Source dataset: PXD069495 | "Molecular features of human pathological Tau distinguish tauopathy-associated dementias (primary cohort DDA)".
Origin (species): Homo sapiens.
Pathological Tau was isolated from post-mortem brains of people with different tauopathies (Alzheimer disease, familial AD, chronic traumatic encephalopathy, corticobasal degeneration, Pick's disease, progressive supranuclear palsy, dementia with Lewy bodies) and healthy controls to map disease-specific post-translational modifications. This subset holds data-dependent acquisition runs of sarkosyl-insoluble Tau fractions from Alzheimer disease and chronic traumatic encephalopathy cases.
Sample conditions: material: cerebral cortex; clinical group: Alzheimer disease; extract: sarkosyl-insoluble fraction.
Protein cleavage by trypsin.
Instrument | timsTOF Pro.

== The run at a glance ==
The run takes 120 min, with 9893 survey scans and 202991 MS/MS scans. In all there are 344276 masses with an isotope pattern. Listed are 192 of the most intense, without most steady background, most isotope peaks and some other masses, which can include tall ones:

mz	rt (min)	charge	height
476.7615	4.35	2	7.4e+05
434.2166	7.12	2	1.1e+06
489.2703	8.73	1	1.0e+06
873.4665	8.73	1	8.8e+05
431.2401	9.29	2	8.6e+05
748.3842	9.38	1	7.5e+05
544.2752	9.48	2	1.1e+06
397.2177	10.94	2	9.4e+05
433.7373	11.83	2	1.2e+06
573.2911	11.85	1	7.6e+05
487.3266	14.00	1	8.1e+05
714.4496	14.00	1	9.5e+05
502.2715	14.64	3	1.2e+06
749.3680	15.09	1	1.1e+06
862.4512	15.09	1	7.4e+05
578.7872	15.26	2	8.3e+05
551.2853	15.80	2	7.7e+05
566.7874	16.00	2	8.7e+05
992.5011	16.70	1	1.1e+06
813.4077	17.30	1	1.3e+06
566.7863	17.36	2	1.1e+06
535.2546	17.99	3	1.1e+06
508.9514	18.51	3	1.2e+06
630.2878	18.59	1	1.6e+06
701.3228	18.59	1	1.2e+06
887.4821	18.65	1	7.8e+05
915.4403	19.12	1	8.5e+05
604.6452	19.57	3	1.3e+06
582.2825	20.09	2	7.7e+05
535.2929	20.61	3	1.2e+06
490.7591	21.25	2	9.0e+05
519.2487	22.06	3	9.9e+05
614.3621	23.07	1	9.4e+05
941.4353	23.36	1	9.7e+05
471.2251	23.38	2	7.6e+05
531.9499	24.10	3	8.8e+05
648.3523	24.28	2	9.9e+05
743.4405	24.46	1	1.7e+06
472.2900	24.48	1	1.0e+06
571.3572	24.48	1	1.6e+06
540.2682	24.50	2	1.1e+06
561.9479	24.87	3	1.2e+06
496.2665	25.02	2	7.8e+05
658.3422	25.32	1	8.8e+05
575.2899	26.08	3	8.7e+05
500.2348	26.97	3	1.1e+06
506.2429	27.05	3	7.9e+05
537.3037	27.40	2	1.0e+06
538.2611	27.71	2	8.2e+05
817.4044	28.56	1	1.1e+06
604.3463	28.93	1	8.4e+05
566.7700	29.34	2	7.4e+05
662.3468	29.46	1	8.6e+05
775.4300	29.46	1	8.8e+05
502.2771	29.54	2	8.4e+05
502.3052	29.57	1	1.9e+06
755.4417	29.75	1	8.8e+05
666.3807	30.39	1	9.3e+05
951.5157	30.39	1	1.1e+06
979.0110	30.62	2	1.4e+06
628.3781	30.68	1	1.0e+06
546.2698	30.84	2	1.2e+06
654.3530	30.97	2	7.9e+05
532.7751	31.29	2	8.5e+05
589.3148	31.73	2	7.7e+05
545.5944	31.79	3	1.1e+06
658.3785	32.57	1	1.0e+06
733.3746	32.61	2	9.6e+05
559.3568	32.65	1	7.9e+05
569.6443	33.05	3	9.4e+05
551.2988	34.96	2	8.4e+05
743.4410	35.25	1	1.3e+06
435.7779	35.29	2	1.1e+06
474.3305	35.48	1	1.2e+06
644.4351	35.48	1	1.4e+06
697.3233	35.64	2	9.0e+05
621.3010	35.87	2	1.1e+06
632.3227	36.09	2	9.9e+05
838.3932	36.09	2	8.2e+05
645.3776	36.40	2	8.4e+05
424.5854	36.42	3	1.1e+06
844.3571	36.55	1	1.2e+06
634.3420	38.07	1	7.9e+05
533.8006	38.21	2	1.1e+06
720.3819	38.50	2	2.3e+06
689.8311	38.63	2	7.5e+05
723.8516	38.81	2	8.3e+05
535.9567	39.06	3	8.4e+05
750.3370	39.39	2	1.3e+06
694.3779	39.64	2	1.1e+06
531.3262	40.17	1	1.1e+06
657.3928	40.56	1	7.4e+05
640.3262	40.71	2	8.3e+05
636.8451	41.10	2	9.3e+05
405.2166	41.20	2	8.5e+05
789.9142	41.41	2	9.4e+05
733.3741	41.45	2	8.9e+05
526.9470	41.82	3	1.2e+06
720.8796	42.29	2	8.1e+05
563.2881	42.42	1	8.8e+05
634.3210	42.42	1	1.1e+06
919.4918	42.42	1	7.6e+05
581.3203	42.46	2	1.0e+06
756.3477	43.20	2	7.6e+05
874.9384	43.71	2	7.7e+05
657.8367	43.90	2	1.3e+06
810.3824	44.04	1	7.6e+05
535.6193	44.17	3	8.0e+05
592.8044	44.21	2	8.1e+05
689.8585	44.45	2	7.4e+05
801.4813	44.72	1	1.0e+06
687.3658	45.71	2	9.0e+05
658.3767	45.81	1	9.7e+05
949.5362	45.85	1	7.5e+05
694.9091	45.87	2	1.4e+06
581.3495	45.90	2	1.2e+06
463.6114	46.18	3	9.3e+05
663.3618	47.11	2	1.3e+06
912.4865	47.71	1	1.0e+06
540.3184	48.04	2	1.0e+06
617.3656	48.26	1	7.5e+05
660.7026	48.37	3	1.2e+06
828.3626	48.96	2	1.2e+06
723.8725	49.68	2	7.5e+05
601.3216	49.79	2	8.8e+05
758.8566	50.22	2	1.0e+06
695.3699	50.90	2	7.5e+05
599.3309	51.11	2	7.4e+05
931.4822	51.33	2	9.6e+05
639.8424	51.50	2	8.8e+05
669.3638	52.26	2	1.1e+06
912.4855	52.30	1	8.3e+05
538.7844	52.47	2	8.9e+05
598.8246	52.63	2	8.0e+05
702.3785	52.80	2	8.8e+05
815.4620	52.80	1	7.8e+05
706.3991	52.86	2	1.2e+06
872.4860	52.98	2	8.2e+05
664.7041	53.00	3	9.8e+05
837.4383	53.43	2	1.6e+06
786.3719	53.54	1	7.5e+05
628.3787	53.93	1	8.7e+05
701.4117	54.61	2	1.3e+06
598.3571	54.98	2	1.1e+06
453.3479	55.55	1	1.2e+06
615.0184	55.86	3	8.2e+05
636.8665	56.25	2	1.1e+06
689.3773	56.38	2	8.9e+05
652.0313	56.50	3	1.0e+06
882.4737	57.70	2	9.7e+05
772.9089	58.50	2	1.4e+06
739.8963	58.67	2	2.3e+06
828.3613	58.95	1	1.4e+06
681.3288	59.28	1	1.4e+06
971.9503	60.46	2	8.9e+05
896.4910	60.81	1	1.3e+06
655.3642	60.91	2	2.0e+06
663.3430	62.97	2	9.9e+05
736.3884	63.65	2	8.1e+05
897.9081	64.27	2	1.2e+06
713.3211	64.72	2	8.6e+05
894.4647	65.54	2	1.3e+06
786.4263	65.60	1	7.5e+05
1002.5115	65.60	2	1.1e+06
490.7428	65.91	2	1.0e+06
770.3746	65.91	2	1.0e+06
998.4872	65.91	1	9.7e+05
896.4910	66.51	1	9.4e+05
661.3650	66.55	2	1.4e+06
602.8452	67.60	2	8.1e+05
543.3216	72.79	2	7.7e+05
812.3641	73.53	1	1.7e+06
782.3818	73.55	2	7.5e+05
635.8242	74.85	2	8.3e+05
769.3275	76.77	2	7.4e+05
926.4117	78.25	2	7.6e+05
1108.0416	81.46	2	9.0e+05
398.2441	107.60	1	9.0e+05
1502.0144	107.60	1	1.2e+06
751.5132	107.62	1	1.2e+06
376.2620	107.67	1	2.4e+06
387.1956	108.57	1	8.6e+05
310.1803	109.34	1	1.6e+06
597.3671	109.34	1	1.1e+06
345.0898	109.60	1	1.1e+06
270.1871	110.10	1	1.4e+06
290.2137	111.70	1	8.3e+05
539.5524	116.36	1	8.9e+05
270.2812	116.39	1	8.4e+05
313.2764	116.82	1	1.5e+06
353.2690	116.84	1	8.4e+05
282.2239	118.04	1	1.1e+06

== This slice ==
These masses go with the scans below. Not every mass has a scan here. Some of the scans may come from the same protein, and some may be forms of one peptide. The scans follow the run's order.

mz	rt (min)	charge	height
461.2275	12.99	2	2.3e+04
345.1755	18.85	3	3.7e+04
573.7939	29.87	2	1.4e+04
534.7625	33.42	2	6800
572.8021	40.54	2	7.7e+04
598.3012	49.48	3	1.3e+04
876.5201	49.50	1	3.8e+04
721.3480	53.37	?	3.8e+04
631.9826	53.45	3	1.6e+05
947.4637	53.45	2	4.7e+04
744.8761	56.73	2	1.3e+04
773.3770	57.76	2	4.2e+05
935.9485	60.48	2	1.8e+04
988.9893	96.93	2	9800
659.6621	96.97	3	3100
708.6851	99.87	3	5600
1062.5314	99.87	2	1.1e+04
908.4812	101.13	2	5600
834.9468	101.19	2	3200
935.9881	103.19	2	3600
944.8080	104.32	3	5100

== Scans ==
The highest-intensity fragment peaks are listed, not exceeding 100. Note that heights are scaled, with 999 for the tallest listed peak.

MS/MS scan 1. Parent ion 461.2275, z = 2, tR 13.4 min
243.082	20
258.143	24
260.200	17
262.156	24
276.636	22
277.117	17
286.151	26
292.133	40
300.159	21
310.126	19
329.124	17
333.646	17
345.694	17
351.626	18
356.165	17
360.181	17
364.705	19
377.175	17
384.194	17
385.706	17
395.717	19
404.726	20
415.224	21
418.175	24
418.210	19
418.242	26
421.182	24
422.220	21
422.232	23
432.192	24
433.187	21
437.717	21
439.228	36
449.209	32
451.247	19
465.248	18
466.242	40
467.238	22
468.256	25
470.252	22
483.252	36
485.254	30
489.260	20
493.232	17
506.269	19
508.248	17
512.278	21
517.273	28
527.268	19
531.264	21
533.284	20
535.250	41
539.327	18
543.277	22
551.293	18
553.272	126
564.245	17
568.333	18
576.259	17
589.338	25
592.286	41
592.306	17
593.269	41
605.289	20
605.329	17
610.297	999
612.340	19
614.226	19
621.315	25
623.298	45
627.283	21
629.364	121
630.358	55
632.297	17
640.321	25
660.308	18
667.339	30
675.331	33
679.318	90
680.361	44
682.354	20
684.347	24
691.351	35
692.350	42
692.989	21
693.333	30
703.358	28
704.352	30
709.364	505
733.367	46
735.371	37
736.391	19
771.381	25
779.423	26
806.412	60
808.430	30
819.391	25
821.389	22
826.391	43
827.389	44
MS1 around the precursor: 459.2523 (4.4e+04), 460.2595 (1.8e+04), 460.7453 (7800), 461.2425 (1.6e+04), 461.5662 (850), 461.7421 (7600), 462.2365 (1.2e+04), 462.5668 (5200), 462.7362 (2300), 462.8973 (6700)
Peak identities: y3+ +YQR at 466.242 | y4+ +S at 553.272 | y5+ +G at 610.297 | y6+ +V at 709.364 | y7+ +P at 806.412 | y2-NH3+ at 286.151 | y3-NH3+ at 449.209 | y5-H2O+ at 592.286 | y5-NH3+ at 593.269 | y6-H2O+ at 691.351
Peptide: DPVGSYQR [99%]

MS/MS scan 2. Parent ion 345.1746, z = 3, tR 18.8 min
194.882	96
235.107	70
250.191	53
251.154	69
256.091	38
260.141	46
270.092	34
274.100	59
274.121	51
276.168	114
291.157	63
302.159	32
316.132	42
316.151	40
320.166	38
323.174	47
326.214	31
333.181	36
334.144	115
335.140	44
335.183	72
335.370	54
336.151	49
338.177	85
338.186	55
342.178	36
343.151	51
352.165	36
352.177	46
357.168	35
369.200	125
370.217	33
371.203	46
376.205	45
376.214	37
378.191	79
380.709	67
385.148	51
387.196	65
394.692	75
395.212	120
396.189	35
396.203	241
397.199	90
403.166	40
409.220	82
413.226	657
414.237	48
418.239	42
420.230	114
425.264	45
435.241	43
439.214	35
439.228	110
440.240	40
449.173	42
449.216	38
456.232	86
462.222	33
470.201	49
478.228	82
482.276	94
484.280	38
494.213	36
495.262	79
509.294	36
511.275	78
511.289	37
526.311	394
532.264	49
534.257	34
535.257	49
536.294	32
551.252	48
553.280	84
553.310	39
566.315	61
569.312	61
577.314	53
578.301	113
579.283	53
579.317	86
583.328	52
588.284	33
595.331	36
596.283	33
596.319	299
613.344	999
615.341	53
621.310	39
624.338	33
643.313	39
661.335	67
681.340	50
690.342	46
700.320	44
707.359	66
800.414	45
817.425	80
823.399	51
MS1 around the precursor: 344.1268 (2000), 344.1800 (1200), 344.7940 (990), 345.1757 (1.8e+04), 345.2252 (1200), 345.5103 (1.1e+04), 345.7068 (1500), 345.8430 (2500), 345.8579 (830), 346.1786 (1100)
Peak identities: y2+ +TR at 276.168 | y3+ +H at 413.226 | y4+ +I at 526.311 | y5+ +S at 613.344 | y6++ +F at 380.709 | y7+ +G at 817.425 | y7++ at 409.220 | b3+ +SEG at 274.100 | y3-H2O+ at 395.212 | y3-NH3+ at 396.203 | y5-H2O+ at 595.331 | y5-NH3+ at 596.319 | y7-NH3+ at 800.414 | b3-H2O+ at 256.091 | b4-H2O+ at 403.166 | FS internal at 235.107 | SIHT internal at 439.228
Peptide: SEGFSIHTR [99%]

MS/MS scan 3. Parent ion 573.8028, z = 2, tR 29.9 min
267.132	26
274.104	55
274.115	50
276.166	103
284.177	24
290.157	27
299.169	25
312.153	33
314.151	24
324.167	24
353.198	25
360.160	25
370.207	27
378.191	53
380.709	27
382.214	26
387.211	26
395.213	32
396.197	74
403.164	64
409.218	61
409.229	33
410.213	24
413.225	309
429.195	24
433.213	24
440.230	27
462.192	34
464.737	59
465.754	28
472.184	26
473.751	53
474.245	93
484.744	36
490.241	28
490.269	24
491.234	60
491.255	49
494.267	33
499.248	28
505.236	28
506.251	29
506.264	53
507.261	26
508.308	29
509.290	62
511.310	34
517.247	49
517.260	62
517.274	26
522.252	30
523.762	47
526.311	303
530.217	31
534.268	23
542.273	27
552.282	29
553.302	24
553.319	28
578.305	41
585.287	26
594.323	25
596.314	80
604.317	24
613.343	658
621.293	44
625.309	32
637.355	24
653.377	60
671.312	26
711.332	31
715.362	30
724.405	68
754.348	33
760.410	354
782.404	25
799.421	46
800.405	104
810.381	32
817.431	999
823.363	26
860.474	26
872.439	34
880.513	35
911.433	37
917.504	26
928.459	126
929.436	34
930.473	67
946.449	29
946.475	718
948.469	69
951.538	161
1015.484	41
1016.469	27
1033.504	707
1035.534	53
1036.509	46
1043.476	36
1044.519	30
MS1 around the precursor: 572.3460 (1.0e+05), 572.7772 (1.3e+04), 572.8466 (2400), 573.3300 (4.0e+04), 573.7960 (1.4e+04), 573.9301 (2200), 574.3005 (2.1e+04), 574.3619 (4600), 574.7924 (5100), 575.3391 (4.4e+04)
Compared with scan 2, the neutral mass is about 113.09 Da heavier. Recurring here: that scan's y2+, y3+, y4+, y5+, y6++, y7+ and y7++.
Peak identities: y2+ +TR at 276.166 | y3+ +H at 413.225 | y4+ +I at 526.311 | y5+ +S at 613.343 | y6+ +F at 760.410 | y6++ at 380.709 | y7+ +G at 817.431 | y7++ at 409.218 | y8+ +E at 946.475 | y9+ +S at 1033.504 | y9++ at 517.260 | b6+ at 621.293 | y3-H2O+ at 395.213 | y3-NH3+ at 396.197 | y5-NH3+ at 596.314 | y7-H2O+ at 799.421 | y7-NH3+ at 800.405 | y8-H2O+ at 928.459 | y8-H2O++ at 464.737 | b3-H2O+ at 312.153 | SEG internal at 274.104
Peptide: LSEGFSIHTR [99%]

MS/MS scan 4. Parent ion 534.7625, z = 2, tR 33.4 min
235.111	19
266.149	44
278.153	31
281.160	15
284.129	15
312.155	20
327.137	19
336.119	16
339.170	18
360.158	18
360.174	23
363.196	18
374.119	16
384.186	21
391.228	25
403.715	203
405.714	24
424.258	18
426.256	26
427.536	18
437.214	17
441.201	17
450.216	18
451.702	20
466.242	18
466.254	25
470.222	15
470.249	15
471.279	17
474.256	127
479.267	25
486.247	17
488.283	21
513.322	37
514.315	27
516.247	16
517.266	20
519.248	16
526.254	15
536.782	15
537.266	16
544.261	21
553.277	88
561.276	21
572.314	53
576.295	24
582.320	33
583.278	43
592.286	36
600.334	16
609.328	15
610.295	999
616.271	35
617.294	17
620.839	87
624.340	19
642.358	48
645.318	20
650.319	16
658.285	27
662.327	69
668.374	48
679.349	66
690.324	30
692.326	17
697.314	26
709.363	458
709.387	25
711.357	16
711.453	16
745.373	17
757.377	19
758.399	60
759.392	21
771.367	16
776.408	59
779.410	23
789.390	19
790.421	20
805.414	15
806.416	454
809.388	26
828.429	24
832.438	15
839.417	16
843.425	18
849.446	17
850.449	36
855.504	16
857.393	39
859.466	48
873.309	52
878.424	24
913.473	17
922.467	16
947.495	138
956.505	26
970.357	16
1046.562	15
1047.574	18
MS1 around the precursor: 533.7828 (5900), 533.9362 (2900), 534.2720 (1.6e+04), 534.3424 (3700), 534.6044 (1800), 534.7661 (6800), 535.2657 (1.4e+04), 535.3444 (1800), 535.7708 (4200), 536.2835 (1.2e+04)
Relative to scan 1, this peptide measures about 147.07 Da heavier. The peaks in common include that scan's y3+, y4+, y5+, y6+ and y7+.
Peak identities: y3+ +YQR at 466.242 | y4+ +S at 553.277 | y5+ +G at 610.295 | y6+ +V at 709.363 | y7+ +P at 806.416 | y7++ at 403.715 | b3+ +FDP at 360.158 | b5+ +VG at 516.247 | y5-H2O+ at 592.286 | y6-NH3+ at 692.326 | y7-NH3+ at 789.390 | a2+ at 235.111 | precursor-NH3++ at 526.254 | DPV internal at 312.155
Peptide: FDPVGSYQR [99%]

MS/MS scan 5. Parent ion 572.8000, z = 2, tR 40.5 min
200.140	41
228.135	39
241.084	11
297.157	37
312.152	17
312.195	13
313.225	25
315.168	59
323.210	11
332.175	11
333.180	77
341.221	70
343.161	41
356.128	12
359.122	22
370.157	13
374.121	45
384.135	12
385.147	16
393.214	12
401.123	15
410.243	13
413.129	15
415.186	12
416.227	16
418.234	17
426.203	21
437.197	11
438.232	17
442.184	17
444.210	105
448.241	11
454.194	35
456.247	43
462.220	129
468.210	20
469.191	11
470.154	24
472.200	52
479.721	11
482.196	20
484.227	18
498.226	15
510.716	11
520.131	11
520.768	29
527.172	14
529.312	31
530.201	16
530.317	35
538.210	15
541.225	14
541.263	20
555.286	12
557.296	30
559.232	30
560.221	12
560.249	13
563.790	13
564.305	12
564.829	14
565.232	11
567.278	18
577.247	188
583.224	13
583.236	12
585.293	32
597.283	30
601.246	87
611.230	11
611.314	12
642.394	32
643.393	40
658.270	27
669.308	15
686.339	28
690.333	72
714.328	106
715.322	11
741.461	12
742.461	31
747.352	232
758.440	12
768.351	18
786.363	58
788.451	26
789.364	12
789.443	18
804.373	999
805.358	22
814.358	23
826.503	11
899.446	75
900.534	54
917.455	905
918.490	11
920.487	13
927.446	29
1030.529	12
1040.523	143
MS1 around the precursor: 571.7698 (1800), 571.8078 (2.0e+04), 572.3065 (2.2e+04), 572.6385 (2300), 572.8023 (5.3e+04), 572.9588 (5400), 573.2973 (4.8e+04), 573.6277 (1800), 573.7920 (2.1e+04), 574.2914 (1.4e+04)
Peak identities: y3+ +EGK at 333.180 | y4+ +E at 462.220 | y5+ +D at 577.247 | y6+ +L at 690.333 | y7+ +G at 747.352 | y8+ +G at 804.373 | y9+ +I at 917.455 | y10+ +I at 1030.529 | b2+ +NI at 228.135 | b3+ +I at 341.221 | y3-H2O+ at 315.168 | y4-H2O+ at 444.210 | y5-H2O+ at 559.232 | y5-NH3+ at 560.221 | y8-H2O+ at 786.363 | y9-H2O+ at 899.446 | b3-H2O+ at 323.210 | b5-NH3+ at 438.232 | a2+ at 200.140 | a3+ at 313.225 | precursor-H2O++ at 563.790 | GGLD internal at 343.161 | DEE internal at 374.121
Peptide: NIIGGLDEEGK [99%]

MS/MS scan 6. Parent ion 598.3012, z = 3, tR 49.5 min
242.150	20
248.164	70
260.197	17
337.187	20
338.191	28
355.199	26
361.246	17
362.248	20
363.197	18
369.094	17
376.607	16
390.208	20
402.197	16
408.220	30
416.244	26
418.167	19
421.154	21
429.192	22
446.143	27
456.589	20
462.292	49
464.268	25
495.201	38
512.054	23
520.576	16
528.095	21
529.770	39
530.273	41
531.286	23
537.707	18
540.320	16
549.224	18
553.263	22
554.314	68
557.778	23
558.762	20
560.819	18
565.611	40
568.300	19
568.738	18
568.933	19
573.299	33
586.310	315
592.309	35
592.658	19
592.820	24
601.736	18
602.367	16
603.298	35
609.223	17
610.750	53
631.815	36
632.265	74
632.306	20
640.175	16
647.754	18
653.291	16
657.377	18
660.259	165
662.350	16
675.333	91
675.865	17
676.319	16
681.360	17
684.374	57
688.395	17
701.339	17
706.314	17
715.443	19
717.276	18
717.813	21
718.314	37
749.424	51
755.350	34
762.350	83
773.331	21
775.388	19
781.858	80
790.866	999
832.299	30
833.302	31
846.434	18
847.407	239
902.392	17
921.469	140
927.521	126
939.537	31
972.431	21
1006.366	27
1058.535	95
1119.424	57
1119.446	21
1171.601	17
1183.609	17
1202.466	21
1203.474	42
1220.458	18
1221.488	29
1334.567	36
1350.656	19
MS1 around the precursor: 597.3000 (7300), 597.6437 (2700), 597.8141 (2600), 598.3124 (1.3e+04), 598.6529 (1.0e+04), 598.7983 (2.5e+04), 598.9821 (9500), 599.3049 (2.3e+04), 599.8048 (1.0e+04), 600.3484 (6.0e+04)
Peak identities: y2+ +TK at 248.164 | y3+ +L at 361.246 | y4+ +T at 462.292 | y6+ +C[Propionamide]L at 749.424 | y8+ +GD at 921.469 | y9+ +H at 1058.535 | y9++ at 529.770 | y10++ +F at 603.298 | y11++ +G at 631.815 | y12++ +S at 675.333 | y13++ +C[Propionamide] at 762.350 | y14++ +G at 790.866 | y15++ +I at 847.407 | y7-H2O+ at 846.434 | y14-H2O++ at 781.858 | SGFH internal at 429.192 | y9++ 13C at 530.273
Peptide: VIGC[Propionamide]SGFHGDC[Propionamide]LTLTK [99%]

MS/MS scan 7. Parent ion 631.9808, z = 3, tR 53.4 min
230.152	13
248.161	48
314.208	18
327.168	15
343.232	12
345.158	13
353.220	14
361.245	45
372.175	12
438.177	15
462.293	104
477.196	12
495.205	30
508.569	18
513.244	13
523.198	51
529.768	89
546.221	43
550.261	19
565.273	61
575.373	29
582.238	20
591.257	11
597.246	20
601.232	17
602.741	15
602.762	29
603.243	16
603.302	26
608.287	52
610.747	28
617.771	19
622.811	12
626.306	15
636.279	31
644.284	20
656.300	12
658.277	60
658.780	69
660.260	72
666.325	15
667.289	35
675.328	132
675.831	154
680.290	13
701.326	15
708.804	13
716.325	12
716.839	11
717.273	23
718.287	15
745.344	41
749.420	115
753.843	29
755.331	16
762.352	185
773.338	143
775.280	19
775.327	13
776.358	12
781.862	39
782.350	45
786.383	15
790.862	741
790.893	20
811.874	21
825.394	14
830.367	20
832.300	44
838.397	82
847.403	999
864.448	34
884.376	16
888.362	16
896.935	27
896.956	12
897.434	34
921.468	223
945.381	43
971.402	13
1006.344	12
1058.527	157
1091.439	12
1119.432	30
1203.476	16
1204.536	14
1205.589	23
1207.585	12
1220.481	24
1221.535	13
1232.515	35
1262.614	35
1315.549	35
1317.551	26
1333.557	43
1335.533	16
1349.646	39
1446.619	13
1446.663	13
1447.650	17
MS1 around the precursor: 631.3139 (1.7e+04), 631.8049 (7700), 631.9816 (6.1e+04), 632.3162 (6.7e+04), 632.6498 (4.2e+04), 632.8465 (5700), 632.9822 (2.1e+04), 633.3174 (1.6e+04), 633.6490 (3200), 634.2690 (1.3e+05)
Against scan 6, the neutral mass is about 101.04 Da heavier. Shared peaks include that scan's y8+, y9+, y9++, y10++, y12++, y13++, y14++ and y15++.
Peak identities: y2+ +TK at 248.161 | y3+ +L at 361.245 | y4+ +T at 462.293 | y5+ +L at 575.373 | y6+ +C[Propionamide] at 749.420 | y7+ +D at 864.448 | y8+ +G at 921.468 | y9+ +H at 1058.527 | y9++ at 529.768 | y10+ +F at 1205.589 | y10++ at 603.302 | y11+ +G at 1262.614 | y12+ +S at 1349.646 | y12++ at 675.328 | y13++ +C[Propionamide] at 762.352 | y14++ +G at 790.862 | y15++ +I at 847.403 | y15+++ at 565.273 | y16++ +V at 896.935 | b3+ +TVI at 314.208 | y2-H2O+ at 230.152 | y3-H2O+ at 343.232 | y11-H2O++ at 622.811 | y12-H2O++ at 666.325 | y13-NH3++ at 753.843 | y14-H2O++ at 781.862 | y14-NH3++ at 782.350 | y15-H2O++ at 838.397 | b4-H2O+ at 353.220 | precursor-NH3+++ at 626.306 | IGC[Propionamide] internal at 345.158 | y12++ 13C at 675.831 | y16++ 13C at 897.434
Peptide: TVIGC[Propionamide]SGFHGDC[Propionamide]LTLTK [99%]

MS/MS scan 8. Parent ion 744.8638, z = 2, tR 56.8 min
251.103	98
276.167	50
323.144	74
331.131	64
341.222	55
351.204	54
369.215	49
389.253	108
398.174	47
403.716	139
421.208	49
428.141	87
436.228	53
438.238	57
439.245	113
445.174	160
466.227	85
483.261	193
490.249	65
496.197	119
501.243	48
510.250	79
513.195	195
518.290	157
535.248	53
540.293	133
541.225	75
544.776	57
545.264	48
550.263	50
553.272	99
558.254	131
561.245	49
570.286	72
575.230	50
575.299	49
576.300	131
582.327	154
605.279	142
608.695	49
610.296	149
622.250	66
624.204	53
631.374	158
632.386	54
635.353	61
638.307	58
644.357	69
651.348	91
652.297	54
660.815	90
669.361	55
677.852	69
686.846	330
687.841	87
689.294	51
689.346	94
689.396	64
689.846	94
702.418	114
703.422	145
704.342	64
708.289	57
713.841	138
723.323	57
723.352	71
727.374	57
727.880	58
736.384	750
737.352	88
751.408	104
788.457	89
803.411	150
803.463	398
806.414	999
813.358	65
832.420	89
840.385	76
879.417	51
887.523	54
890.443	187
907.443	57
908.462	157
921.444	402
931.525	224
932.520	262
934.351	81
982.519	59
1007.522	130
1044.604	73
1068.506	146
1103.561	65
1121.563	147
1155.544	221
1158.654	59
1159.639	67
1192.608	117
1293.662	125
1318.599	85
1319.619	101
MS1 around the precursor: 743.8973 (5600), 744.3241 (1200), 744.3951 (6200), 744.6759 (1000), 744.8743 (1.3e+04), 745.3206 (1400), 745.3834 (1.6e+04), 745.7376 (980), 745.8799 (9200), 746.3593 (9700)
Compared with scan 4, the neutral mass is about 420.20 Da heavier. Recurring here: scan 4's y4+, y5+, y7+ and y7++.
Peak identities: y4+ at 553.272 | y5+ +G at 610.296 | y7+ +PV at 806.414 | y7++ at 403.716 | y8+ +D at 921.444 | y9+ +F at 1068.506 | y10+ +S at 1155.544 | y11+ +Y at 1318.599 | b4+ at 421.208 | b8+ at 879.417 | b5-H2O+ at 550.263 | YSF internal at 398.174 | YSFD internal at 513.195
Peptide: AVYSFDPVGSYQR [99%]

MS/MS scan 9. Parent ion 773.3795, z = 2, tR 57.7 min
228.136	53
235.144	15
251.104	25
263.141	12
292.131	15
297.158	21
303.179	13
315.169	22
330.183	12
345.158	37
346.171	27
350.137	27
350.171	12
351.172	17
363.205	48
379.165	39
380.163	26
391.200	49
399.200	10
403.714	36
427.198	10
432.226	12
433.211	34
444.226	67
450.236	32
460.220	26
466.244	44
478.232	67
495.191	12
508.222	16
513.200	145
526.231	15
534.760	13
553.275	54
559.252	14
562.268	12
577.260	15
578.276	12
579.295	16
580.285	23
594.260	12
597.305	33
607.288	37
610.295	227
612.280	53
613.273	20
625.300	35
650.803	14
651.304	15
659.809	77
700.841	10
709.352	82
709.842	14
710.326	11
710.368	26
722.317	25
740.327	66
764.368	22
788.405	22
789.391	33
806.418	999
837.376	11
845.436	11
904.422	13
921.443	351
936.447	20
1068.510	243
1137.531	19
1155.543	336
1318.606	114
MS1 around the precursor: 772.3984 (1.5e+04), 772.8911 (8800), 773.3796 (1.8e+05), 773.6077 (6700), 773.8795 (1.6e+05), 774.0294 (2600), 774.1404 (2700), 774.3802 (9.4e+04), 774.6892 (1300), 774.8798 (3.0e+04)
Against scan 8, the neutral mass is about 57.03 Da heavier. Recurring here: that scan's y4+, y5+, y7+, y7++, y8+, y9+, y10+ and y11+. Moved by the same mass: that scan's b4+ to 478.232 (b5+ here), b8+ to 936.447 (b9+ here).
Peak identities: y2+ +QR at 303.179 | y3+ +Y at 466.244 | y4+ +S at 553.275 | y5+ +G at 610.295 | y7+ +PV at 806.418 | y7++ at 403.714 | y8+ +D at 921.443 | y9+ +F at 1068.510 | y9++ at 534.760 | y10+ +S at 1155.543 | y10++ at 578.276 | y11+ +Y at 1318.606 | y11++ at 659.809 | b3+ +GAV at 228.136 | b4+ +Y at 391.200 | b5+ +S at 478.232 | b6+ +F at 625.300 | b7+ +D at 740.327 | b8+ +P at 837.376 | b9+ +V at 936.447 | y7-H2O+ at 788.405 | y7-NH3+ at 789.391 | y8-NH3+ at 904.422 | y10-H2O+ at 1137.531 | y11-H2O++ at 650.803 | y11-NH3++ at 651.304 | y12-NH3++ at 700.841 | b5-H2O+ at 460.220 | b6-H2O+ at 607.288 | b7-H2O+ at 722.317 | a4+ at 363.205 | a5+ at 450.236 | a6+ at 597.305 | precursor-H2O++ at 764.368 | VY-CO internal at 235.144 | YS internal at 251.104 | VY internal at 263.141 | YQ internal at 292.131 | SFD internal at 350.137 | VYS internal at 350.171 | SYQ internal at 379.165 | YSFD internal at 513.200
Peptide: GAVYSFDPVGSYQR [99%]

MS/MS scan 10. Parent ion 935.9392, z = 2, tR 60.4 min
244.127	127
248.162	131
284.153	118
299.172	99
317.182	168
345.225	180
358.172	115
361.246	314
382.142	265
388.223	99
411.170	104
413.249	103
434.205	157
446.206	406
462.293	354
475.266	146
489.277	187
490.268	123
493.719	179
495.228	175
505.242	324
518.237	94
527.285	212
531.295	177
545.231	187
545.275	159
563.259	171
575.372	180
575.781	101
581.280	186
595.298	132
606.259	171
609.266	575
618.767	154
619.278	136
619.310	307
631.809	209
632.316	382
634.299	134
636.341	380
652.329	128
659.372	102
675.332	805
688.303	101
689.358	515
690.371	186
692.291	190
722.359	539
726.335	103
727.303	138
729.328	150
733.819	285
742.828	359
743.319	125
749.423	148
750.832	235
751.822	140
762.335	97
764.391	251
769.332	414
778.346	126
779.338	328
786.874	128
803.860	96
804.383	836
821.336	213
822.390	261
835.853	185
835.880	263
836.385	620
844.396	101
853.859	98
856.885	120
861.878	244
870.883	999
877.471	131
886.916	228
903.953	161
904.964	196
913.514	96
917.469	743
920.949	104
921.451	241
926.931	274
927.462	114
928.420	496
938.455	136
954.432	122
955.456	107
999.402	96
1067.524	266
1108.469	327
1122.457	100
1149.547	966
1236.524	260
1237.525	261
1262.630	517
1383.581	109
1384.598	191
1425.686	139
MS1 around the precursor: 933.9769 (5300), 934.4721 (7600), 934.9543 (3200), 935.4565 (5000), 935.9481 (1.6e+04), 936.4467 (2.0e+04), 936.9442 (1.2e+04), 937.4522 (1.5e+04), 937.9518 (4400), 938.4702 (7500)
Relative to scan 7, this peptide measures about 23.06 Da lighter. The peaks in common include that scan's y2+, y3+, y4+, y5+, y6+, y11+ and y12++. Shifted by that mass, divided by the ion's charge: scan 7's y13++ to 750.832, y14++ to 779.338, y15++ to 835.880.
Peak identities: y2+ +TK at 248.162 | y3+ +L at 361.246 | y4+ +T at 462.293 | y5+ +L at 575.372 | y6+ +C[Propionamide] at 749.423 | y11+ at 1262.630 | y11++ at 631.809 | y12++ +S at 675.332 | y13++ +C[Trioxidation] at 750.832 | y14++ +G at 779.338 | y15++ +I at 835.880 | b6+ at 609.266 | b11+ at 1122.457 | precursor-H2O++ at 926.931
Peptide: TVIGC[Trioxidation]SGFHGDC[Propionamide]LTLTK [90%]

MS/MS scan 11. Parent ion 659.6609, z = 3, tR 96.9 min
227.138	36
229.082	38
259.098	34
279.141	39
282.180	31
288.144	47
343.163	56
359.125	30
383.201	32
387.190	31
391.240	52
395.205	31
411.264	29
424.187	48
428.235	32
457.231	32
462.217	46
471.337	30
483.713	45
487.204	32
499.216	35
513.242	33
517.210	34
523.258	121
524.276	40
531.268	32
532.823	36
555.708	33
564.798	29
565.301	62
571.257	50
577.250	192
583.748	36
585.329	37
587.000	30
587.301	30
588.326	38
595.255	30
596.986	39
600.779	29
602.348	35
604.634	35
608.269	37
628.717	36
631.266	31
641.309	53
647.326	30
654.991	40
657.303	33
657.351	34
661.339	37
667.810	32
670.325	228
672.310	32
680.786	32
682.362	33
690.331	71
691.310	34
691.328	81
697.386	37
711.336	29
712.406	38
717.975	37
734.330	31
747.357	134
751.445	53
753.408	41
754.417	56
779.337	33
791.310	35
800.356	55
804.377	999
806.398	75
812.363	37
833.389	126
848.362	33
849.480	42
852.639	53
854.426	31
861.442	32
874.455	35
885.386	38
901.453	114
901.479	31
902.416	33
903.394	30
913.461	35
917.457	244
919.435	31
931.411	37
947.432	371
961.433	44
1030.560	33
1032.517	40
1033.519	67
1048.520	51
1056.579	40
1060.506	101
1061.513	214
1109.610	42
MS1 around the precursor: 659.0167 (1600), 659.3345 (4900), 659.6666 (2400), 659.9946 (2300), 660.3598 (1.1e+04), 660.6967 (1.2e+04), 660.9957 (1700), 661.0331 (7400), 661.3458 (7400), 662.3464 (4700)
Against scan 5, the neutral mass is about 832.38 Da heavier. Recurring here: scan 5's y4+, y5+, y6+, y7+, y8+ and y9+. Moved by the same mass: scan 5's b2+ to 1060.506 (b8+ here).
Peak identities: y4+ at 462.217 | y5+ +D at 577.250 | y6+ +L at 690.331 | y7+ +G at 747.357 | y8+ +G at 804.377 | y9+ +I at 917.457 | b4+ at 571.257 | b5+ +V at 670.325 | b6+ +Y at 833.389 | b7+ +N at 947.432 | b8+ +I at 1060.506 | a7+ at 919.435 | a8+ at 1032.517 | GGLD internal at 343.163 | PYY internal at 424.187 | LDEE internal at 487.204 | PYYV internal at 523.258
Peptide: FPYYVYNIIGGLDEEGK [99%]

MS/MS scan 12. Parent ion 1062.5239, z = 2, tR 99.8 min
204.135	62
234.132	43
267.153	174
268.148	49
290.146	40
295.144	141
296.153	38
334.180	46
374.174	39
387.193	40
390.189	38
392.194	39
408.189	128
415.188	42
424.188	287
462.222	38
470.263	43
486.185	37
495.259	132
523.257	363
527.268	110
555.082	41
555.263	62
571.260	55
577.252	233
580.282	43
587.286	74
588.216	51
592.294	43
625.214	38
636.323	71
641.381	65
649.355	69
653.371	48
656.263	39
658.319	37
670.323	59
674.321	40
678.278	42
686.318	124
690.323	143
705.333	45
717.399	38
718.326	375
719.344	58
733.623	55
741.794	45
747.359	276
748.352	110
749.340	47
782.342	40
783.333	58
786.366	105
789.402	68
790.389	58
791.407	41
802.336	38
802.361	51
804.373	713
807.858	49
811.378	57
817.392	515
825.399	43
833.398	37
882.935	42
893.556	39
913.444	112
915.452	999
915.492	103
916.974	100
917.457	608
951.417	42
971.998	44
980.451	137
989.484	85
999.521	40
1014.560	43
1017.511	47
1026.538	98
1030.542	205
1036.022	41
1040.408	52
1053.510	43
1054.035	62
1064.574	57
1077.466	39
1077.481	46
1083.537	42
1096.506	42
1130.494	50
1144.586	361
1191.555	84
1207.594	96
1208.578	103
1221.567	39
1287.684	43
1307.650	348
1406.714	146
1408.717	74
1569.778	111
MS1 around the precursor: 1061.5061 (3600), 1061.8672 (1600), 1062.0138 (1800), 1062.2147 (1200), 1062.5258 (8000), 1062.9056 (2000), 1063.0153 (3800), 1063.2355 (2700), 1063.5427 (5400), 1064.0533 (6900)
Compared with scan 11, the neutral mass is about 147.07 Da heavier. The peaks in common include that scan's y4+, y5+, y6+, y7+, y8+ and y9+. Moved by the same mass: that scan's b4+ to 718.326 (b5+ here), b5+ to 817.392 (b6+ here), b6+ to 980.451 (b7+ here), b8+ to 1207.594 (b9+ here).
Peak identities: y2+ +GK at 204.135 | y4+ +EE at 462.222 | y5+ +D at 577.252 | y6+ +L at 690.323 | y7+ +G at 747.359 | y8+ +G at 804.373 | y9+ +I at 917.457 | y10+ +I at 1030.542 | y11+ +N at 1144.586 | y12+ +Y at 1307.650 | y13+ +V at 1406.714 | y14+ +Y at 1569.778 | y16++ +PY at 915.452 | b2+ +FF at 295.144 | b3+ +P at 392.194 | b4+ +Y at 555.263 | b5+ +Y at 718.326 | b6+ +V at 817.392 | b7+ +Y at 980.451 | b9+ +NI at 1207.594 | y8-H2O+ at 786.366 | b8-NH3+ at 1077.466 | a2+ at 267.153 | a4+ at 527.268 | a6+ at 789.402 | precursor-H2O++ at 1053.510 | FPY internal at 408.189 | PYY internal at 424.188 | PYYV internal at 523.257 | PYYVY internal at 686.318
Peptide: FFPYYVYNIIGGLDEEGK [99%]

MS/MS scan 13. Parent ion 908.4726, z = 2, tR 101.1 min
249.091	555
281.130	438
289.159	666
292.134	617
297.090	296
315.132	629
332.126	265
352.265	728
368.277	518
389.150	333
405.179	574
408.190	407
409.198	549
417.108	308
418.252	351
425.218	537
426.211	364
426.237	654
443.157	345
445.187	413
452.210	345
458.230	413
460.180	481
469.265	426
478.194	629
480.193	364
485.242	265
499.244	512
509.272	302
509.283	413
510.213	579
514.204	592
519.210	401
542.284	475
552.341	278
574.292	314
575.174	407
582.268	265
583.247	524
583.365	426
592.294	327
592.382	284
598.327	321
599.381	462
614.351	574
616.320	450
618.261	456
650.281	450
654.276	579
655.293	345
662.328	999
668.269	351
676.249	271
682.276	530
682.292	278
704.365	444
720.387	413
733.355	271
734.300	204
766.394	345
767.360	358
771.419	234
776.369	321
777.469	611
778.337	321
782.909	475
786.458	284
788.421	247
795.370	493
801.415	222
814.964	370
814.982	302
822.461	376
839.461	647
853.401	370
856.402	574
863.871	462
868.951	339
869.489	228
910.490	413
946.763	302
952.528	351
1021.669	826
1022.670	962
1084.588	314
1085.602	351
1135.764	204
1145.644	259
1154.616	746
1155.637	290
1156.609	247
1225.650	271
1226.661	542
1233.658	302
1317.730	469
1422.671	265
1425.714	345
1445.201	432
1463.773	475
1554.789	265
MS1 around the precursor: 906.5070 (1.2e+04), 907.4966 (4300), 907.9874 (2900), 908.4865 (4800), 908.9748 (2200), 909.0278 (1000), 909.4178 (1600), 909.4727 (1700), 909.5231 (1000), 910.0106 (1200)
Peak identities: y3+ +YSR at 425.218 | y7+ at 839.461 | y8+ +L at 952.528 | y10+ +AM at 1154.616 | y11+ +A at 1225.650 | b2+ +M[Oxidation]T at 249.091 | b5+ +TGA at 478.194 | b7+ +IA at 662.328 | b8+ +A at 733.355 | b15+ at 1554.789 | y3-NH3+ at 408.190 | b3-H2O+ at 332.126 | b4-H2O+ at 389.150 | b5-H2O+ at 460.180
Peptide: M[Oxidation]TTGAIAAMLSTILYSR [99%]

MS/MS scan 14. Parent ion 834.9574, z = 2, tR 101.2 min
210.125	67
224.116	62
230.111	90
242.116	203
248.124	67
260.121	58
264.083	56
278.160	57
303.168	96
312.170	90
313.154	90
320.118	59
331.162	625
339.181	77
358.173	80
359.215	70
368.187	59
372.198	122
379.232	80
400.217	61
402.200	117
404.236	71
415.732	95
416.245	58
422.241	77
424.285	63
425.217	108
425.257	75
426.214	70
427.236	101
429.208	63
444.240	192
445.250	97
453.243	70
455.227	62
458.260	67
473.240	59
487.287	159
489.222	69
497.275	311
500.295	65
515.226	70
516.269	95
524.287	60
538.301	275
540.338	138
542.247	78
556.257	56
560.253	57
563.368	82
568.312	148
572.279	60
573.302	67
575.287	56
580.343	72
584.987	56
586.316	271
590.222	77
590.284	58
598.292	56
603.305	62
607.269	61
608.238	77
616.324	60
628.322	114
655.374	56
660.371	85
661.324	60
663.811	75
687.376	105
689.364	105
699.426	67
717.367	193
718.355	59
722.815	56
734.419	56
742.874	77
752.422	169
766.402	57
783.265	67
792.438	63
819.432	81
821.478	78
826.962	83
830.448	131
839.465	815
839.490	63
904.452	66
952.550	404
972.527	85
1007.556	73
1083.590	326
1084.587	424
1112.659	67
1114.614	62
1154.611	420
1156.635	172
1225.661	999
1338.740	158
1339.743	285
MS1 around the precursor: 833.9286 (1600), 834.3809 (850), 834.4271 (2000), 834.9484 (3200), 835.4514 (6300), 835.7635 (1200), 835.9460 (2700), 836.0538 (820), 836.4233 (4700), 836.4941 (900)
Against scan 13, this peptide measures about 147.03 Da lighter. The peaks in common include that scan's y3+, y7+, y8+, y10+ and y11+. Shifted by that mass: that scan's b5+ to 331.162 (b4+ here), b8+ to 586.316 (b7+ here).
Peak identities: y3+ +YSR at 425.217 | y4+ +L at 538.301 | y6+ +TI at 752.422 | y7+ +S at 839.465 | y8+ +L at 952.550 | y9+ +M at 1083.590 | y10+ +A at 1154.611 | y11+ +A at 1225.661 | y12+ +I at 1338.740 | b3+ +TTG at 260.121 | b4+ +A at 331.162 | b5+ +I at 444.240 | b7+ +AA at 586.316 | b8+ +M at 717.367 | b9+ +L at 830.448 | y6-H2O+ at 734.419 | b3-H2O+ at 242.116 | b4-H2O+ at 313.154 | b6-H2O+ at 497.275 | b7-H2O+ at 568.312 | a4+ at 303.168 | a8+ at 689.364 | y9+ 13C at 1084.587
Peptide: TTGAIAAMLSTILYSR [99%]

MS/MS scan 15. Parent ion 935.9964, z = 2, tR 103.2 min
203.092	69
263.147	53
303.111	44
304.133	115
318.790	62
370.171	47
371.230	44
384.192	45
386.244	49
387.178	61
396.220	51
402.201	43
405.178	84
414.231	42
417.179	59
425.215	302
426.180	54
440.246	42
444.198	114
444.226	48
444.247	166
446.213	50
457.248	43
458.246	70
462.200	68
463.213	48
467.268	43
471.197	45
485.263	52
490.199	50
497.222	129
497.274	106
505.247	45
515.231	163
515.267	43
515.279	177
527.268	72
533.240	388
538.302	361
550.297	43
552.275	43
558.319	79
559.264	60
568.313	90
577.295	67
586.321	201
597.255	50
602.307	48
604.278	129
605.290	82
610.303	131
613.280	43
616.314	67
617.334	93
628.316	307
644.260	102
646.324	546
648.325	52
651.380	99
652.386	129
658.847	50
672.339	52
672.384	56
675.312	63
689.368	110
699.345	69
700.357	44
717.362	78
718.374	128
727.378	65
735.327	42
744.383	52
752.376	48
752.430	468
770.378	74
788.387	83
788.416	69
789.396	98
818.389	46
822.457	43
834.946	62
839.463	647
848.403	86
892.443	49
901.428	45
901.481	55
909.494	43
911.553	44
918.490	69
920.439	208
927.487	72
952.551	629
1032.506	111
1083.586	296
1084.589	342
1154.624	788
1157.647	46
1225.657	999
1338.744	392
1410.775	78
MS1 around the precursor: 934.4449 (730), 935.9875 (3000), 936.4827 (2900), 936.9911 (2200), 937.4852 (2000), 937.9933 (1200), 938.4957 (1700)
Compared with scan 14, the neutral mass is about 202.08 Da heavier. Recurring here: scan 14's y4+, y6+, y7+, y8+, y9+, y10+, y11+ and y12+. Moved by the same mass: that scan's b3+ to 462.200 (b5+ here), b4+ to 533.240 (b6+ here), b5+ to 646.324 (b7+ here), b7+ to 788.387 (b9+ here), b9+ to 1032.506 (b11+ here).
Peak identities: y3+ +YSR at 425.215 | y4+ +L at 538.302 | y5+ +I at 651.380 | y6+ +T at 752.430 | y7+ +S at 839.463 | y8+ +L at 952.551 | y9+ +M at 1083.586 | y10+ +A at 1154.624 | y11+ +A at 1225.657 | y12+ +I at 1338.744 | y16++ at 834.946 | b3+ +AMT at 304.133 | b4+ +T at 405.178 | b5+ +G at 462.200 | b6+ +A at 533.240 | b7+ +I at 646.324 | b8+ +A at 717.362 | b9+ +A at 788.387 | b11+ +ML at 1032.506 | b5-H2O+ at 444.198 | b6-H2O+ at 515.231 | b7-H2O+ at 628.316 | b8-H2O+ at 699.345 | b9-H2O+ at 770.378 | b10-H2O+ at 901.428 | a6+ at 505.247 | a8+ at 689.368 | precursor-NH3++ at 927.487 | y9+ 13C at 1084.589
Peptide: AMTTGAIAAMLSTILYSR [99%]

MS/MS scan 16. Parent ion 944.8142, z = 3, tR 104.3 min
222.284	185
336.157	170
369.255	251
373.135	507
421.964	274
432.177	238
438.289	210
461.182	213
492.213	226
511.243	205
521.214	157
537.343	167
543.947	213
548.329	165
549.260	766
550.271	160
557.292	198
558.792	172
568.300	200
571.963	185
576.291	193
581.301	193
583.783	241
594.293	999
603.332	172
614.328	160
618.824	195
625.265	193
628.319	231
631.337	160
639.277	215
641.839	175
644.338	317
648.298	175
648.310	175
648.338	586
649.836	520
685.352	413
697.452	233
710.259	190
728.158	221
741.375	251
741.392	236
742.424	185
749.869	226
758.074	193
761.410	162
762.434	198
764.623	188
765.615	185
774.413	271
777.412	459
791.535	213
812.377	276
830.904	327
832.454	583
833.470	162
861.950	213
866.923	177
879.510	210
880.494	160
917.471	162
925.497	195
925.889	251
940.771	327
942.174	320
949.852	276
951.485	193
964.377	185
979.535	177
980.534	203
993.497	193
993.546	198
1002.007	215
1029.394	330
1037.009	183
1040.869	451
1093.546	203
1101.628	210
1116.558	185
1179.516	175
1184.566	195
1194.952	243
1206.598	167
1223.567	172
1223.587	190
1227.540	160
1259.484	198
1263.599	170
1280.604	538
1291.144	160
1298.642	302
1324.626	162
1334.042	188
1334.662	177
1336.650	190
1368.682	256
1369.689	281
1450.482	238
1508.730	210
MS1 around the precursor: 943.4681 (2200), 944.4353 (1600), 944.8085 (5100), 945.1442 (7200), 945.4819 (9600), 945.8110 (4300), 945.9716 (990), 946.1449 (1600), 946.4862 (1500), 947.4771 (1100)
Peak identities: y5+ at 549.260 | y6+ +V at 648.338 | y7+ +I at 761.410 | y8+ +A at 832.454 | y9+ +F at 979.535 | y11+ +ED at 1223.587 | y12+ +G at 1280.604 | b5+ at 594.293 | b6+ +F at 741.375 | b11+ at 1184.566 | b13+ +LA at 1368.682 | y12-NH3+ at 1263.599 | y19-H2O++ at 951.485 | y25-NH3++ at 1291.144 | y26-NH3++ at 1334.662 | b5-H2O+ at 576.291 | AGED internal at 373.135 | y9+ 13C at 980.534 | b13+ 13C at 1369.689
Peptide: FSPYVFN[Deamidated]GGTILAIAGEDFAIVASDTR [80%]

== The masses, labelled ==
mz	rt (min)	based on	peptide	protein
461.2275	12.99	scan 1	DPVGSYQR	PSMB1
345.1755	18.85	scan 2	SEGFSIHTR	PSMB1
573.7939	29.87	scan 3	LSEGFSIHTR	PSMB1
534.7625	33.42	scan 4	FDPVGSYQR	PSMB1
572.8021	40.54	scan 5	NIIGGLDEEGK	PSMB1
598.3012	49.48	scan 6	VIGC[Propionamide]SGFHGDC[Propionamide]LTLTK	PSMB1
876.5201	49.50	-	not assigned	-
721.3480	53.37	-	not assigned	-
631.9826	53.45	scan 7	TVIGC[Propionamide]SGFHGDC[Propionamide]LTLTK	PSMB1
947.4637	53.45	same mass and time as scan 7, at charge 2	TVIGC[Propionamide]SGFHGDC[Propionamide]LTLTK	PSMB1
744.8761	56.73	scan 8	AVYSFDPVGSYQR	PSMB1
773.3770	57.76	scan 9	GAVYSFDPVGSYQR	PSMB1
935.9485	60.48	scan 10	TVIGC[Trioxidation]SGFHGDC[Propionamide]LTLTK	PSMB1
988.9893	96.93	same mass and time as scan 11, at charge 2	FPYYVYNIIGGLDEEGK	PSMB1
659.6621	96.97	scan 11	FPYYVYNIIGGLDEEGK	PSMB1
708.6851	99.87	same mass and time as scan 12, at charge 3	FFPYYVYNIIGGLDEEGK	PSMB1
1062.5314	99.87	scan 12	FFPYYVYNIIGGLDEEGK	PSMB1
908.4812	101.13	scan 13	M[Oxidation]TTGAIAAMLSTILYSR	PSMB1
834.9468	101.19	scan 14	TTGAIAAMLSTILYSR	PSMB1
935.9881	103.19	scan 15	AMTTGAIAAMLSTILYSR	PSMB1
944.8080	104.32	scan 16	FSPYVFN[Deamidated]GGTILAIAGEDFAIVASDTR (uncertain)	PSMB1, if the peptide is right

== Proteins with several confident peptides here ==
- Scans 1, 2, 3, 4, 5, 6, 7, 8, 9, 10, 11, 12, 13, 14 and 15: 14 peptides of Proteasome subunit beta type-1 (PSMB1, P20618). These scans cover residues 57-66, 78-94, 110-127 and 129-160 of its 241 residues. Scan 16 may belong here too.